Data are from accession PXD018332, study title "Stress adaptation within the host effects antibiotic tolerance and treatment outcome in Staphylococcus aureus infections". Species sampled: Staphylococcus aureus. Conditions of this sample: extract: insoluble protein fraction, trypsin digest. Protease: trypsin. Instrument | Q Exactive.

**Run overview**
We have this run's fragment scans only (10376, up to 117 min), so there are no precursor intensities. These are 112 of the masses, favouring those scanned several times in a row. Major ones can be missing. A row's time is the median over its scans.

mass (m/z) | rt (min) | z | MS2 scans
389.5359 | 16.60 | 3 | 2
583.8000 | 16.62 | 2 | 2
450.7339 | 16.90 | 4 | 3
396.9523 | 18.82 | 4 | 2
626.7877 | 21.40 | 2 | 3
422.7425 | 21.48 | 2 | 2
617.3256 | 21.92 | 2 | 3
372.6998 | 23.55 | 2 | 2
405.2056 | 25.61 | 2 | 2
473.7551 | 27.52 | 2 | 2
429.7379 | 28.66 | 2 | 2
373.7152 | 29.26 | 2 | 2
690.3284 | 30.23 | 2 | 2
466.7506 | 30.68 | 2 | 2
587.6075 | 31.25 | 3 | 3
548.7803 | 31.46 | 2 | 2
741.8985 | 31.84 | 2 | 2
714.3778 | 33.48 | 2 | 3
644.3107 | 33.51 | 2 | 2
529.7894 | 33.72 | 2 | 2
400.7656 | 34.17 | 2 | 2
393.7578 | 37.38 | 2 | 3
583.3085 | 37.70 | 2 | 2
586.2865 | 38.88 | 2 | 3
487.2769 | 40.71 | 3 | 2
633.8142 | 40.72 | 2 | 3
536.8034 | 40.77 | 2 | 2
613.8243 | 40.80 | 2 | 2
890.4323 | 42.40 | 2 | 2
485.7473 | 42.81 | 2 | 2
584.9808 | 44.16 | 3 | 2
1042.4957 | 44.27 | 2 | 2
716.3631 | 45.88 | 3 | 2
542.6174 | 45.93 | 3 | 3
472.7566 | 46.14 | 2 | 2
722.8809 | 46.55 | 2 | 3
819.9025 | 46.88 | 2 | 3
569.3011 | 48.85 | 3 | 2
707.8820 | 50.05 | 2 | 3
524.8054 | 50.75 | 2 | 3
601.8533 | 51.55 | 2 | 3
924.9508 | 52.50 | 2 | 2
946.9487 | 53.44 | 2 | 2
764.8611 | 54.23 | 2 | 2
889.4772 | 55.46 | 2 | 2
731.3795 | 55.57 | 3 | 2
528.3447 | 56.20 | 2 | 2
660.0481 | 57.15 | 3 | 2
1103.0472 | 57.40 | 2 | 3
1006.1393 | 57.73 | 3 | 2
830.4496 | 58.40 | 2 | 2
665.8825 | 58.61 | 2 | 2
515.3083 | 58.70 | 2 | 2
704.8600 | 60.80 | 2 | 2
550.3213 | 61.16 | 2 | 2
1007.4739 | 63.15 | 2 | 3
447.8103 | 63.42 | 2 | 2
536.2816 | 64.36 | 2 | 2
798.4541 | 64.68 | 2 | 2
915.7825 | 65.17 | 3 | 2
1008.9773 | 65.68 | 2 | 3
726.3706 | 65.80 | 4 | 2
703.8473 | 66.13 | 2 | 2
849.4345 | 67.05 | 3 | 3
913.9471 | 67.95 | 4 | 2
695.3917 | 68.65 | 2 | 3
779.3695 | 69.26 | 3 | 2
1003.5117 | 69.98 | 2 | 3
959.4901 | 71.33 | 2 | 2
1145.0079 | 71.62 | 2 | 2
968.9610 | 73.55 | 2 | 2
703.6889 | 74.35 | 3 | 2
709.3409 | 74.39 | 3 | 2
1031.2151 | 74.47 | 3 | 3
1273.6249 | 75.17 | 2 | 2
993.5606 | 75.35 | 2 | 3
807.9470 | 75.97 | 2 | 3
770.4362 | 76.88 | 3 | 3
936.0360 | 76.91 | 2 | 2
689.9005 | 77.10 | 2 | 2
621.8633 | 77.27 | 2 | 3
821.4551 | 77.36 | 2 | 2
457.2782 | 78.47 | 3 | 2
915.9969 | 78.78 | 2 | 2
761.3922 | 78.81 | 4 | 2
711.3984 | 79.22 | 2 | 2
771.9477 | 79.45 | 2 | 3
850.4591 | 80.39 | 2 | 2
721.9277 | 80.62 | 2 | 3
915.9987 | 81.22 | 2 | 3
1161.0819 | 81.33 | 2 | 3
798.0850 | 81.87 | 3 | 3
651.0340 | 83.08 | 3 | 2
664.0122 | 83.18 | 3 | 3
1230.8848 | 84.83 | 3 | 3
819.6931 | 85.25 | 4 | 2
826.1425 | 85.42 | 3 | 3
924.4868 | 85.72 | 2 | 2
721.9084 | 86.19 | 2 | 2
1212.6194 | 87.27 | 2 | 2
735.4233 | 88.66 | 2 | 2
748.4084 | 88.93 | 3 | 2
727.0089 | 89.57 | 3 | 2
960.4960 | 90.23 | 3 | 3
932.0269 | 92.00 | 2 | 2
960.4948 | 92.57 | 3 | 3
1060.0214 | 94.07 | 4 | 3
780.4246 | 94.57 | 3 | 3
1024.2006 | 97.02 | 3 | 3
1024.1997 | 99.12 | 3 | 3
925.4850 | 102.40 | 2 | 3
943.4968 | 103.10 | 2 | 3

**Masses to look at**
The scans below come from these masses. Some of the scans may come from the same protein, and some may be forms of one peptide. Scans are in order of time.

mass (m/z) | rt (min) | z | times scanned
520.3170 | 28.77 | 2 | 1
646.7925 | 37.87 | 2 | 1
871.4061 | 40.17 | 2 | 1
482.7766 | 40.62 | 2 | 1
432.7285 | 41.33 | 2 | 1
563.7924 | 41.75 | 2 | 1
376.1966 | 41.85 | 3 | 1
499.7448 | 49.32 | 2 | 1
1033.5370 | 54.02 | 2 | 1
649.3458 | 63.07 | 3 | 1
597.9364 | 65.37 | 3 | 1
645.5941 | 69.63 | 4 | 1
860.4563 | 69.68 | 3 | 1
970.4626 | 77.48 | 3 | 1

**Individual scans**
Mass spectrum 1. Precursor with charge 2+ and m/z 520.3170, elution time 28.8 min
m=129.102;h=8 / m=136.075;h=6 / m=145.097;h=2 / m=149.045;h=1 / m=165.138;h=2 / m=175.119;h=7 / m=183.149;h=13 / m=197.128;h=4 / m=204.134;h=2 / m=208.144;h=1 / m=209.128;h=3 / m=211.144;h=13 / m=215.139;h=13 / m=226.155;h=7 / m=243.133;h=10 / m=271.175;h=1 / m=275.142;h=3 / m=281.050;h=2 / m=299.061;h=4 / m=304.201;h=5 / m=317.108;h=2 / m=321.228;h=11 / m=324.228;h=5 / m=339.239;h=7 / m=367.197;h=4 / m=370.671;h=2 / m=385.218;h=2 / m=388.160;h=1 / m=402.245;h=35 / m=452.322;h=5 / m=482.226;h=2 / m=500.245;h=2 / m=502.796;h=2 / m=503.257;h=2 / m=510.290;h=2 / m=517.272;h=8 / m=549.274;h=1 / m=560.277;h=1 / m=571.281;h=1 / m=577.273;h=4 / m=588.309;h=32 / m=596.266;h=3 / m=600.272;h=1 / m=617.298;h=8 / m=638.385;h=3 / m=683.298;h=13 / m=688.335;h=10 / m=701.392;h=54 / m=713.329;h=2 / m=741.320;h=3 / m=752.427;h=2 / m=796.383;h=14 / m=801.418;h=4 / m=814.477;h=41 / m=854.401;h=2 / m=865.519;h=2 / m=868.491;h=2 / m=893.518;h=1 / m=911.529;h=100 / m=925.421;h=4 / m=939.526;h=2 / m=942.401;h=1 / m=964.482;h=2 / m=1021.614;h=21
Candidates, best first:
#1 KPLIADGGIR (high, 99%)
Peak identities: 175.119 -> y1, 183.149 -> int PL-CO, 208.144 -> b2-H2O, 209.128 -> b2-NH3, 211.144 -> int PL, 226.155 -> b2, 271.175 -> y2-NH3, 321.228 -> b3-H2O, 324.228 -> int PLI, 339.239 -> b3, 385.218 -> y4-NH3, 402.245 -> y4, 452.322 -> b4, 500.245 -> y5-NH3, 510.290 -> int PLIAD, 517.272 -> y5, 571.281 -> y6-NH3, 588.309 -> y6, 638.385 -> b6, 701.392 -> y7, 752.427 -> b8, 814.477 -> y8, 865.519 -> b9, 893.518 -> y9-H2O, 911.529 -> y9

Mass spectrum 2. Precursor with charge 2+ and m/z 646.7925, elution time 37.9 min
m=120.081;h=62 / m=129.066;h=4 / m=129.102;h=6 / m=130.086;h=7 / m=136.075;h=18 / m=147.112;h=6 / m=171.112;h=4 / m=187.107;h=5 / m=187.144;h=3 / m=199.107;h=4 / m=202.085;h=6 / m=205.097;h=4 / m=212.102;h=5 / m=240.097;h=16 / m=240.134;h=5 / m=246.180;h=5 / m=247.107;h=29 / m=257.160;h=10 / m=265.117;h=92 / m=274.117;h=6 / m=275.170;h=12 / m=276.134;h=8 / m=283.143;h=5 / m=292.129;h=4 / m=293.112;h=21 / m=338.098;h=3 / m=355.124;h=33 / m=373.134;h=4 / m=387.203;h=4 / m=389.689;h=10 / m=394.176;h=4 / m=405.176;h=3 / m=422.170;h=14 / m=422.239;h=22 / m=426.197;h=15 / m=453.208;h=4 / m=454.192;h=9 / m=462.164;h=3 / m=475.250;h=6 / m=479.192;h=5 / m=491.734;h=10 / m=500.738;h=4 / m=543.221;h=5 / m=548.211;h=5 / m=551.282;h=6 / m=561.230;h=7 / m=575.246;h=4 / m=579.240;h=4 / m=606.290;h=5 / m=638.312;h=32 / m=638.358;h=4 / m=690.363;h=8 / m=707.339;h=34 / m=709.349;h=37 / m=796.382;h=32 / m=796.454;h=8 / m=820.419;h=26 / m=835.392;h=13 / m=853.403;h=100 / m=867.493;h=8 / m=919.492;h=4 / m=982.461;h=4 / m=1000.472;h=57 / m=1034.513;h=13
Candidates, best first:
#1 EYFGSASEFQK (high, 99%)
Peak identities: 120.081 -> imm F, 129.102 -> y1-H2O, 130.086 -> y1-NH3, 136.075 -> imm Y, 147.112 -> y1, 205.097 -> int FG, 257.160 -> y2-H2O, 265.117 -> a2, 274.117 -> int FGS-H2O, 275.170 -> y2, 276.134 -> int FQ, 292.129 -> int FGS, 293.112 -> b2, 389.689 -> y7-H2O++, 405.176 -> int EFQ, 422.170 -> b3-H2O, 422.239 -> y3, 479.192 -> b4-H2O, 491.734 -> y9-H2O++, 500.738 -> y9++, 551.282 -> y4, 638.312 -> y5, 709.349 -> y6, 796.382 -> y7, 835.392 -> y8-H2O, 853.403 -> y8, 982.461 -> y9-H2O, 1000.472 -> y9

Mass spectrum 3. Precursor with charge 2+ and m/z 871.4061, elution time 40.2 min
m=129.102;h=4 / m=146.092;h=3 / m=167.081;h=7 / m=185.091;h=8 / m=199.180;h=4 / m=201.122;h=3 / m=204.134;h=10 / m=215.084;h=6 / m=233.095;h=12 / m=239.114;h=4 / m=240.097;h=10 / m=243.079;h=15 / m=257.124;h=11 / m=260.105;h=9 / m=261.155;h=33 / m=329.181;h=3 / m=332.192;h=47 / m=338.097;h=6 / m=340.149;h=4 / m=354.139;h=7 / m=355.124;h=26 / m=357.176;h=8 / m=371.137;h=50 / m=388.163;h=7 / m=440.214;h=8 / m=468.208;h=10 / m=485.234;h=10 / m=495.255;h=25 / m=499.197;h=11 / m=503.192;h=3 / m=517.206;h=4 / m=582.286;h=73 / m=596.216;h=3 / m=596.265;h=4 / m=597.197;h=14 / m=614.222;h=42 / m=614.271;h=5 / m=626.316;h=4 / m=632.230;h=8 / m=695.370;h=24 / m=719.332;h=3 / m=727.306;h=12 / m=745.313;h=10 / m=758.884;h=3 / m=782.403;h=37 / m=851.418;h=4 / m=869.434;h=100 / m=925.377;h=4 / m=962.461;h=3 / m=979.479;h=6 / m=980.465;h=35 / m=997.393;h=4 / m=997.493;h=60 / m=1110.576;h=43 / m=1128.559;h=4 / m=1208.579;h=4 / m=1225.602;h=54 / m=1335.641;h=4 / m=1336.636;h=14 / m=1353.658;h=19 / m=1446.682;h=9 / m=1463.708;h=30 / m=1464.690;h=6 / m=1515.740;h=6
Candidates, best first:
#1 EMQQDLQSSISYAGGK (high, 99%)
Peak identities: 129.102 -> y1-H2O, 201.122 -> int SI, 204.134 -> y2, 233.095 -> a2, 243.079 -> b2-H2O, 257.124 -> int QQ, 260.105 -> int MQ, 261.155 -> y3, 329.181 -> int LQS, 332.192 -> y4, 357.176 -> int QDL, 371.137 -> b3-H2O, 388.163 -> int MQQ, 485.234 -> int QQDL, 495.255 -> y5, 499.197 -> b4-H2O, 503.192 -> int MQQD, 517.206 -> b4, 582.286 -> y6, 614.222 -> b5-H2O, 632.230 -> b5, 695.370 -> y7, 727.306 -> b6-H2O, 745.313 -> b6, 782.403 -> y8, 851.418 -> y9-H2O, 869.434 -> y9, 979.479 -> y10-H2O, 980.465 -> y10-NH3, 997.493 -> y10, 1110.576 -> y11, 1208.579 -> y12-NH3, 1225.602 -> y12, 1335.641 -> y13-H2O, 1336.636 -> y13-NH3, 1353.658 -> y13, 1463.708 -> y14-H2O, 1464.690 -> y14-NH3

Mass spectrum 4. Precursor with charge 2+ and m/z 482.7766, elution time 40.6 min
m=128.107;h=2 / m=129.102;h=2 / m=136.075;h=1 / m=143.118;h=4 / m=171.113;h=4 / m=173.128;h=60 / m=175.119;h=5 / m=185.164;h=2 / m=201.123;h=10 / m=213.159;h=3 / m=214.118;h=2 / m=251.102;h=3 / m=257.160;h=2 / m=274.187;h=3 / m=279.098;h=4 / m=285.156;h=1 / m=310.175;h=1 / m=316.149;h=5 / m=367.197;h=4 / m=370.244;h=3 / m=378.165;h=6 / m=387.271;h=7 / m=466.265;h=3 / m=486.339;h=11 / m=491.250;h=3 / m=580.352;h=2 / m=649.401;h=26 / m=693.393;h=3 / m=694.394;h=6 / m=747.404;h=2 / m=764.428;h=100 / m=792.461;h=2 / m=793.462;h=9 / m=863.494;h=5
Candidates, best first:
#1 TVDYVIVR (high, 99%)
Peak identities: 136.075 -> imm Y, 173.128 -> a2, 175.119 -> y1, 185.164 -> int VI-CO, 201.123 -> b2, 213.159 -> int VI, 251.102 -> int DY-CO, 257.160 -> y2-NH3, 274.187 -> y2, 279.098 -> int DY, 316.149 -> b3, 370.244 -> y3-NH3, 378.165 -> int VDY, 387.271 -> y3, 486.339 -> y4, 491.250 -> int DYVI, 649.401 -> y5, 747.404 -> y6-NH3, 764.428 -> y6, 863.494 -> y7
Likely also present: VAVNIVGYK, charge 2, m/z 481.79; its peaks: 171.113 -> b2, 310.175 -> y2, 367.197 -> y3, 466.265 -> y4, 693.393 -> y6, 792.461 -> y7

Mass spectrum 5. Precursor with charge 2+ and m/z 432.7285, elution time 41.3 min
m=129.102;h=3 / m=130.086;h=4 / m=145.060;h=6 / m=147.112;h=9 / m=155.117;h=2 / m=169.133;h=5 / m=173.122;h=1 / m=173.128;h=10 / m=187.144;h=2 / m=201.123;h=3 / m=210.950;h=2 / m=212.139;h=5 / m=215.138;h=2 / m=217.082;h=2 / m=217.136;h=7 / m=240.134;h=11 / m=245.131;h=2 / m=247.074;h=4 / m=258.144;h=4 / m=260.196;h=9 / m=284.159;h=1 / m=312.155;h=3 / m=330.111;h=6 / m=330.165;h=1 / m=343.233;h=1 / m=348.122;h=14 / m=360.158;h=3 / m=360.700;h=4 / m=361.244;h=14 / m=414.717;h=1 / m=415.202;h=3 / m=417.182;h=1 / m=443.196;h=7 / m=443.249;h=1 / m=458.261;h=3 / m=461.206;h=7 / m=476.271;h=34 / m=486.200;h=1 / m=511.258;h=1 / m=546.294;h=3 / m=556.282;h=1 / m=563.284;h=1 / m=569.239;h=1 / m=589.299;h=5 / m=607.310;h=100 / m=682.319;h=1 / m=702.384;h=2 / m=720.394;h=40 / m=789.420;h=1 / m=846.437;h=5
Candidates, best first:
#1 GSLMDTLK (high, 99%)
Peak identities: 129.102 -> y1-H2O, 130.086 -> y1-NH3, 145.060 -> b2, 147.112 -> y1, 173.128 -> int SL-CO, 187.144 -> int TL-CO, 201.123 -> int SL, 215.138 -> int TL, 217.082 -> int DT, 217.136 -> int LM-CO, 240.134 -> b3-H2O, 245.131 -> int LM, 247.074 -> int MD, 258.144 -> b3, 260.196 -> y2, 312.155 -> int DTL-H2O, 330.111 -> int MDT-H2O, 330.165 -> int DTL, 343.233 -> y3-H2O, 348.122 -> int MDT, 360.158 -> int LMD, 360.700 -> y6++, 361.244 -> y3, 458.261 -> y4-H2O, 461.206 -> int LMDT, 476.271 -> y4, 486.200 -> b5-H2O, 589.299 -> y5-H2O, 607.310 -> y5, 702.384 -> y6-H2O, 720.394 -> y6, 789.420 -> y7-H2O

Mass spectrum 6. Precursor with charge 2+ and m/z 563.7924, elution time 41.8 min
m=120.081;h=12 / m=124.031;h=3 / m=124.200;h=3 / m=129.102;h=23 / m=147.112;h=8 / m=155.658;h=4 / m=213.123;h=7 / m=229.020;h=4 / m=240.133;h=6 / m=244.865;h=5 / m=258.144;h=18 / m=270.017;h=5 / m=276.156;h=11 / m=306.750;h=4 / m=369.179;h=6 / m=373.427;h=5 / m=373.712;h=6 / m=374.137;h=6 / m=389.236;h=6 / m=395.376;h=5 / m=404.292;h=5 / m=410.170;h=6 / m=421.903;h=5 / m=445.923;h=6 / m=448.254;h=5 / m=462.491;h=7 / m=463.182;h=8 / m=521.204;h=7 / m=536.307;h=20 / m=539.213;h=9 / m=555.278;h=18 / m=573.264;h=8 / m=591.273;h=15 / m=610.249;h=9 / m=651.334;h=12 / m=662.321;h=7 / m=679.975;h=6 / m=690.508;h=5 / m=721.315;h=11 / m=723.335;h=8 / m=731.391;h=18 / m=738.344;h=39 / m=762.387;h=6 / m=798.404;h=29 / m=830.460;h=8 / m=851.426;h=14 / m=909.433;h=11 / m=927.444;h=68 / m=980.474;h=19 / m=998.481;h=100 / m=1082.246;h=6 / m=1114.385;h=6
Candidates, best first:
#1 KAEFDFIEK (high, 99%)
Peak identities: 120.081 -> imm F, 129.102 -> y1-H2O, 147.112 -> y1, 258.144 -> y2-H2O, 276.156 -> y2, 389.236 -> y3, 410.170 -> int FDF, 463.182 -> int AEFD, 536.307 -> y4, 539.213 -> int EFDF, 555.278 -> precursor-NH3++, 573.264 -> b5-H2O, 591.273 -> b5, 651.334 -> y5, 721.315 -> b6-NH3, 738.344 -> b6, 798.404 -> y6, 851.426 -> b7, 909.433 -> y7-H2O, 927.444 -> y7, 980.474 -> b8, 998.481 -> y8

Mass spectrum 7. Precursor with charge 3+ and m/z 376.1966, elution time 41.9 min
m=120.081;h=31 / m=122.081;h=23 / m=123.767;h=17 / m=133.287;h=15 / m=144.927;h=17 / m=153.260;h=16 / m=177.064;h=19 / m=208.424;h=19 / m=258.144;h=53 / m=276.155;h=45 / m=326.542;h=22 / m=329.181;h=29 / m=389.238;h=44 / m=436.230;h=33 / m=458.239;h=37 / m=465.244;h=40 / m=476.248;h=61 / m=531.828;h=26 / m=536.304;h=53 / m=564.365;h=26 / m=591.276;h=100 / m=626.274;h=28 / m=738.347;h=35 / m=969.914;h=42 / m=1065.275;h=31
The same neutral mass as scan 6, at another charge and at about the same time. The peaks in common include that scan's b5, b6, y2, y3 and y4.
Candidates, best first:
#1 KAEFDFIEK (high, 99%)
Peak identities: 120.081 -> imm F, 258.144 -> y2-H2O, 276.155 -> y2, 329.181 -> b3, 389.238 -> y3, 458.239 -> b4-H2O, 476.248 -> b4, 536.304 -> y4, 591.276 -> b5, 738.347 -> b6

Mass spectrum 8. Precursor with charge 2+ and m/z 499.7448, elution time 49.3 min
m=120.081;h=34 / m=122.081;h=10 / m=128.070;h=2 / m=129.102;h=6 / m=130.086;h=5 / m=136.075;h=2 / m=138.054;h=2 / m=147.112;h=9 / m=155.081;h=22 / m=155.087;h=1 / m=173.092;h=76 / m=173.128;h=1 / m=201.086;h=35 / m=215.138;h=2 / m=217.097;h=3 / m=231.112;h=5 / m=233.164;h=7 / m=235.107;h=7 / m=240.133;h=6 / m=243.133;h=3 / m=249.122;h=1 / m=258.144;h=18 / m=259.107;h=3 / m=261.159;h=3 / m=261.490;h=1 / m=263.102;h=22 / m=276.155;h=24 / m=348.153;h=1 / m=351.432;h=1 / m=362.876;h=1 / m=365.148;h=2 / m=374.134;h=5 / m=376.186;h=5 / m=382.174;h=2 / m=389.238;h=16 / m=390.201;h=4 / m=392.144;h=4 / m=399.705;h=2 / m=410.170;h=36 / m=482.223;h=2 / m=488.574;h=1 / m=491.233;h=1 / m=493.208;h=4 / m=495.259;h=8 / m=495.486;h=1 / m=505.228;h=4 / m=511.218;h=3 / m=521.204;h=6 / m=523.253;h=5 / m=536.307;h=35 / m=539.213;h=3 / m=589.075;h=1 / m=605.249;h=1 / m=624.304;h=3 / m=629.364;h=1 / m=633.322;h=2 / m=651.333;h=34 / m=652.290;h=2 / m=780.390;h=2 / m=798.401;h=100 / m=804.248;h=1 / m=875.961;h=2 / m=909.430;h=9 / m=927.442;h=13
Compared with scan 7, the neutral mass is about 128.09 Da lighter. Recurring here: that scan's y2, y3 and y4. Moved by the same mass: scan 7's b3 to 201.086 (b2 here), b4 to 348.153 (b3 here).
Candidates, best first:
#1 AEFDFIEK (high, 99%)
Peak identities: 120.081 -> imm F, 129.102 -> y1-H2O, 130.086 -> y1-NH3, 147.112 -> y1, 173.092 -> a2, 201.086 -> b2, 215.138 -> int IE-CO, 233.164 -> int FI-CO, 235.107 -> int FD-CO, 243.133 -> int IE, 258.144 -> y2-H2O, 261.159 -> int FI, 263.102 -> int FD, 276.155 -> y2, 348.153 -> b3, 374.134 -> int EFD-H2O, 376.186 -> int DFI, 389.238 -> y3, 390.201 -> int FIE, 392.144 -> int EFD, 399.705 -> y6++, 410.170 -> int FDF, 491.233 -> precursor-NH3++, 505.228 -> int DFIE, 523.253 -> int FDFI, 536.307 -> y4, 539.213 -> int EFDF, 633.322 -> y5-H2O, 651.333 -> y5, 780.390 -> y6-H2O, 798.401 -> y6, 909.430 -> y7-H2O, 927.442 -> y7

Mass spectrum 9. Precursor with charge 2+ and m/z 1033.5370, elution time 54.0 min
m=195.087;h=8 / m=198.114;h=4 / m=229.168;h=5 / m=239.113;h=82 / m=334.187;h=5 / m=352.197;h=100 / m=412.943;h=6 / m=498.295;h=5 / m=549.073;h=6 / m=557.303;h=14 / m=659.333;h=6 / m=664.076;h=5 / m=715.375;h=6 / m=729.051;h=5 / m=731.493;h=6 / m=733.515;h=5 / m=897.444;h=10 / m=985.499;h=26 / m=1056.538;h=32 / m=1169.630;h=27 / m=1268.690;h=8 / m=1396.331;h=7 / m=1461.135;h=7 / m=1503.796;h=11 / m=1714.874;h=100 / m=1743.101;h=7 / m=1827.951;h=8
Candidates, best first:
#1 THIPDSFVIAGNVGTPEGVR (fairly high, 90%)
Peak identities: 239.113 -> b2, 334.187 -> b3-H2O, 352.197 -> b3, 557.303 -> y5, 715.375 -> y7, 897.444 -> b8, 985.499 -> y10, 1056.538 -> y11, 1169.630 -> y12, 1268.690 -> y13, 1714.874 -> y17, 1827.951 -> y18

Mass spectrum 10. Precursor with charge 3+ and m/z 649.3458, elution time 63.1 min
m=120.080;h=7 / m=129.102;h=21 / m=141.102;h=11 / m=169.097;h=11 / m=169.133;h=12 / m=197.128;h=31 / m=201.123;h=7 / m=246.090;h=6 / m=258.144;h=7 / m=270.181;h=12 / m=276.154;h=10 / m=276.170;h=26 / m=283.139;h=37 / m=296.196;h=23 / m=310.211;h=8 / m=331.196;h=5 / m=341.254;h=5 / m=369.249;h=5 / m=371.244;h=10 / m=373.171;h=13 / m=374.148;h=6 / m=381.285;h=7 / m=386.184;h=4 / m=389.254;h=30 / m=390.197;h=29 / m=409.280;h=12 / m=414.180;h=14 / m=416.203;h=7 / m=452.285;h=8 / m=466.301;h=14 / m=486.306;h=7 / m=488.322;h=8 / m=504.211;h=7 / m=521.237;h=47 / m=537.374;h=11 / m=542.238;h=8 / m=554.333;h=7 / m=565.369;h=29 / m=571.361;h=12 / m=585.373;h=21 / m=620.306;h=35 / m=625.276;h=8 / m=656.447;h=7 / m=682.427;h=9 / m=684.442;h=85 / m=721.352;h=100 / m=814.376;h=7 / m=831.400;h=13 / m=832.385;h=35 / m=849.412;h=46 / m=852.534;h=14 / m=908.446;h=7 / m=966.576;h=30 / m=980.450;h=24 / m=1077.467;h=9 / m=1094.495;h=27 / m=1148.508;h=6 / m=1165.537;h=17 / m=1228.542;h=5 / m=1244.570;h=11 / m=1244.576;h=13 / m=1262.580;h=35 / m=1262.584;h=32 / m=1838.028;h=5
Candidates, best first:
#1 FKLPVVPANMQTVMNEK (high, 99%)
Peak identities: 120.080 -> imm F, 129.102 -> y1-H2O, 141.102 -> int PA-CO, 169.097 -> int PA, 169.133 -> int PV-CO, 197.128 -> int PV, 201.123 -> int TV, 246.090 -> int NM, 258.144 -> y2-H2O, 276.154 -> y2, 276.170 -> b2, 283.139 -> int PAN, 296.196 -> int PVV, 310.211 -> int LPV, 371.244 -> b3-H2O, 373.171 -> y3-NH3, 374.148 -> int NMQ, 389.254 -> b3, 390.197 -> y3, 409.280 -> int LPVV, 414.180 -> int PANM, 416.203 -> y7-H2O++, 486.306 -> b4, 504.211 -> y4-NH3, 521.237 -> y4, 542.238 -> int PANMQ, 585.373 -> b5, 620.306 -> y5, 656.447 -> a6, 684.442 -> b6, 721.352 -> y6, 831.400 -> y7-H2O, 832.385 -> y7-NH3, 849.412 -> y7, 852.534 -> b8, 966.576 -> b9, 980.450 -> y8, 1077.467 -> y9-NH3, 1094.495 -> y9, 1148.508 -> y10-NH3, 1165.537 -> y10, 1244.576 -> y11-H2O, 1262.584 -> y11

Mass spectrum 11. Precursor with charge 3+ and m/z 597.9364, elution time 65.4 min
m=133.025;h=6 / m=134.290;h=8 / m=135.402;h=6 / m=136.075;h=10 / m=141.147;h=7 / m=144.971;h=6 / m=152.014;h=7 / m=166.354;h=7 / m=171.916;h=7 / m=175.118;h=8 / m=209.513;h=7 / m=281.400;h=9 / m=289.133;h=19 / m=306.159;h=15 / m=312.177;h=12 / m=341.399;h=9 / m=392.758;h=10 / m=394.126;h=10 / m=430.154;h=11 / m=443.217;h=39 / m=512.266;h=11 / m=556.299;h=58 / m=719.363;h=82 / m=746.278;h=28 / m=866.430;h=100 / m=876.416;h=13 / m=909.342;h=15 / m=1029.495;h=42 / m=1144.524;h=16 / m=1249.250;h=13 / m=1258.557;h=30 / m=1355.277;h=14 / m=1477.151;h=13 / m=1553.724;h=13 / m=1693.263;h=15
Candidates, best first:
#1 WFAENDYFYIMHR (high, 99%)
Peak identities: 136.075 -> imm Y, 175.118 -> y1, 306.159 -> a2, 312.177 -> y2, 430.154 -> int AEND, 443.217 -> y3, 556.299 -> y4, 719.363 -> y5, 746.278 -> b6-NH3, 866.430 -> y6, 909.342 -> b7-NH3, 1029.495 -> y7, 1144.524 -> y8, 1258.557 -> y9

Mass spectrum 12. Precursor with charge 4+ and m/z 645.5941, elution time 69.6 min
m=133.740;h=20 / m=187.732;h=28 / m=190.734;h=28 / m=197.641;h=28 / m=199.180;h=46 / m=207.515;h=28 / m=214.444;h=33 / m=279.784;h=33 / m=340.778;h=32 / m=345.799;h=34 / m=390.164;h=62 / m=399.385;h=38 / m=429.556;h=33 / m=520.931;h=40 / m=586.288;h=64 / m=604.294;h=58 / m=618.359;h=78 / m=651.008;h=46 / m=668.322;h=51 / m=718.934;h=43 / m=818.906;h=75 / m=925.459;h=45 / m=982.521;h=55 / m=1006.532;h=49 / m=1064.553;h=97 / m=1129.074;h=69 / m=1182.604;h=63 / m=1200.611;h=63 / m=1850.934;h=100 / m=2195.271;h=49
Candidates, best first:
#1 LIPEYITIDIAHGHSDSVINMIK (fairly high, 90%)
Peak identities: 199.180 -> a2, 390.164 -> int PEY, 604.294 -> int PEYIT, 618.359 -> y5, 818.906 -> y15++, 982.521 -> y18++, 1006.532 -> y9, 1182.604 -> y11-H2O, 1200.611 -> y11, 1850.934 -> y17

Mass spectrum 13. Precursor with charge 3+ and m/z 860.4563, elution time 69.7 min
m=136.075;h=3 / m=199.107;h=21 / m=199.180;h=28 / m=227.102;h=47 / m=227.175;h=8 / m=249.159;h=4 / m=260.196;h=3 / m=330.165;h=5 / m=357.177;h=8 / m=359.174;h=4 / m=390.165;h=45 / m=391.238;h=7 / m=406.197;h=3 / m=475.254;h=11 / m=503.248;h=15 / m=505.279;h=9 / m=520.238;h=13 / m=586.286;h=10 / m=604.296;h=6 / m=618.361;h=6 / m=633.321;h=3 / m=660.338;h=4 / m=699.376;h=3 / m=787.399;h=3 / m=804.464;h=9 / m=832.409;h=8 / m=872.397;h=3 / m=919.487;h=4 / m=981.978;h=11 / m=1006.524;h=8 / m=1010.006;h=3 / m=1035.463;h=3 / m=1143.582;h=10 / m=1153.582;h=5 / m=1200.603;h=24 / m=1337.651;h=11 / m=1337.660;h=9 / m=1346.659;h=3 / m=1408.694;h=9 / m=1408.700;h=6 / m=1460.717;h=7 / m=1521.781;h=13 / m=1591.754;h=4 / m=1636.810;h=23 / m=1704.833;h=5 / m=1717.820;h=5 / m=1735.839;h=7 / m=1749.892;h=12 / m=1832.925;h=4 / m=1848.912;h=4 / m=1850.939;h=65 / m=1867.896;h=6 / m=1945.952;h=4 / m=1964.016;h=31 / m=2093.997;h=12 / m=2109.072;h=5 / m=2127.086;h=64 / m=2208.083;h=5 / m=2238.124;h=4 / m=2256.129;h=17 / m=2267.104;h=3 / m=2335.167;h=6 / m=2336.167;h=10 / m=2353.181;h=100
Same neutral mass as scan 12, in a different charge state and at about the same time. Shared peaks include scan 12's y5, y9, y11 and y17.
Candidates, best first:
#1 LIPEYITIDIAHGHSDSVINMIK (high, 99%)
Peak identities: 136.075 -> imm Y, 199.107 -> int PE-CO, 199.180 -> a2, 227.102 -> int PE, 227.175 -> b2, 260.196 -> y2, 330.165 -> int TID, 359.174 -> int INM, 390.165 -> int PEY, 391.238 -> y3, 406.197 -> int EYI, 503.248 -> int IPEY, 505.279 -> y4, 604.296 -> int PEYIT, 618.361 -> y5, 804.464 -> y7, 919.487 -> y8, 1006.524 -> y9, 1143.582 -> y10, 1200.603 -> y11, 1337.660 -> y12, 1408.700 -> y13, 1521.781 -> y14, 1636.810 -> y15, 1749.892 -> y16, 1832.925 -> y17-H2O, 1850.939 -> y17, 1964.016 -> y18, 2109.072 -> y19-H2O, 2127.086 -> y19, 2238.124 -> y20-H2O, 2256.129 -> y20, 2335.167 -> y21-H2O, 2336.167 -> y21-NH3, 2353.181 -> y21

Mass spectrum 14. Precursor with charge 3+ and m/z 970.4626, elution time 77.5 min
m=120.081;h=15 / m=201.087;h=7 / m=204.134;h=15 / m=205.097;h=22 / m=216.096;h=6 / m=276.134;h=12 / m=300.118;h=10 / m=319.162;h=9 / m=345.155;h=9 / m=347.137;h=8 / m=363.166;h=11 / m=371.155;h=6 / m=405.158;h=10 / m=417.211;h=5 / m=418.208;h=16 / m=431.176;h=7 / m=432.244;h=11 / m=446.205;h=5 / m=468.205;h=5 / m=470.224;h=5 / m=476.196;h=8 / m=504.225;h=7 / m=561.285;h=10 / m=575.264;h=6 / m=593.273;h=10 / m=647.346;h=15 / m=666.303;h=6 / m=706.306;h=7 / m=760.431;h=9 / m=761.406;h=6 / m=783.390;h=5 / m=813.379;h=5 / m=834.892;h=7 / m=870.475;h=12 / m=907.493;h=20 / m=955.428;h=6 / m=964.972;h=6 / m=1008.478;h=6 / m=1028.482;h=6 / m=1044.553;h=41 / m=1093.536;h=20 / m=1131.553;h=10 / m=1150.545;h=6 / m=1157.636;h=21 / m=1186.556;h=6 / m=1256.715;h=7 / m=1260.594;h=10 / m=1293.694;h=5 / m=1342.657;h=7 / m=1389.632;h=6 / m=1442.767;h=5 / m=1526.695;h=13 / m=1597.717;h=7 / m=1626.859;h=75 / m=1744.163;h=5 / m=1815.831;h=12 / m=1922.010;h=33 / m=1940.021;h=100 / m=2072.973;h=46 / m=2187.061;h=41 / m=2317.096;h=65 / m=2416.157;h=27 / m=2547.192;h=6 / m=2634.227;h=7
Candidates, best first:
#1 FGASMVMIGSLFAAHEESPGETVELDGK (high, 99%)
Peak identities: 120.081 -> imm F, 204.134 -> y2, 205.097 -> b2, 216.096 -> int GAS, 276.134 -> b3, 319.162 -> y3, 345.155 -> b4-H2O, 347.137 -> int GASM, 363.166 -> b4, 371.155 -> int ESPG, 432.244 -> y4, 476.196 -> b5-H2O, 561.285 -> y5, 575.264 -> b6-H2O, 593.273 -> b6, 706.306 -> b7-H2O, 761.406 -> y7, 834.892 -> y16++, 964.972 -> y18++, 1008.478 -> y19++, 1028.482 -> y20-NH3++, 1093.536 -> y21++, 1131.553 -> y11, 1150.545 -> y22-NH3++, 1260.594 -> y12, 1389.632 -> y13, 1526.695 -> y14, 1597.717 -> y15, 1815.831 -> y17, 2072.973 -> y20, 2317.096 -> y22, 2416.157 -> y23, 2547.192 -> y24, 2634.227 -> y25

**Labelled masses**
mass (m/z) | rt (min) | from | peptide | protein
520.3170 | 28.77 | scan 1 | KPLIADGGIR | guaC
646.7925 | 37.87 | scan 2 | EYFGSASEFQK | guaC
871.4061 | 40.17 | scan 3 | EMQQDLQSSISYAGGK | guaC
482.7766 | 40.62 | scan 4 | TVDYVIVR | guaC
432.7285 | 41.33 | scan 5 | GSLMDTLK | guaC
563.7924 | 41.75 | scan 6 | KAEFDFIEK | guaC
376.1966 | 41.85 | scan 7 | KAEFDFIEK | guaC
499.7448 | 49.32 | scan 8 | AEFDFIEK | guaC
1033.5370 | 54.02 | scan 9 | THIPDSFVIAGNVGTPEGVR | a variant or close relative of guaC
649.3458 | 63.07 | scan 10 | FKLPVVPANMQTVMNEK | guaC
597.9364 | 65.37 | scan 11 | WFAENDYFYIMHR | guaC
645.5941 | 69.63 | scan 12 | LIPEYITIDIAHGHSDSVINMIK | guaC
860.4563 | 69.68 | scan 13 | LIPEYITIDIAHGHSDSVINMIK | guaC
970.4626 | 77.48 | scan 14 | FGASMVMIGSLFAAHEESPGETVELDGK | guaC

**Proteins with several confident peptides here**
- Scans 1, 2, 3, 4, 5, 6, 7, 8, 9, 10, 11, 12, 13 and 14: 12 peptides of GMP reductase (guaC, P60562) or of its close relatives.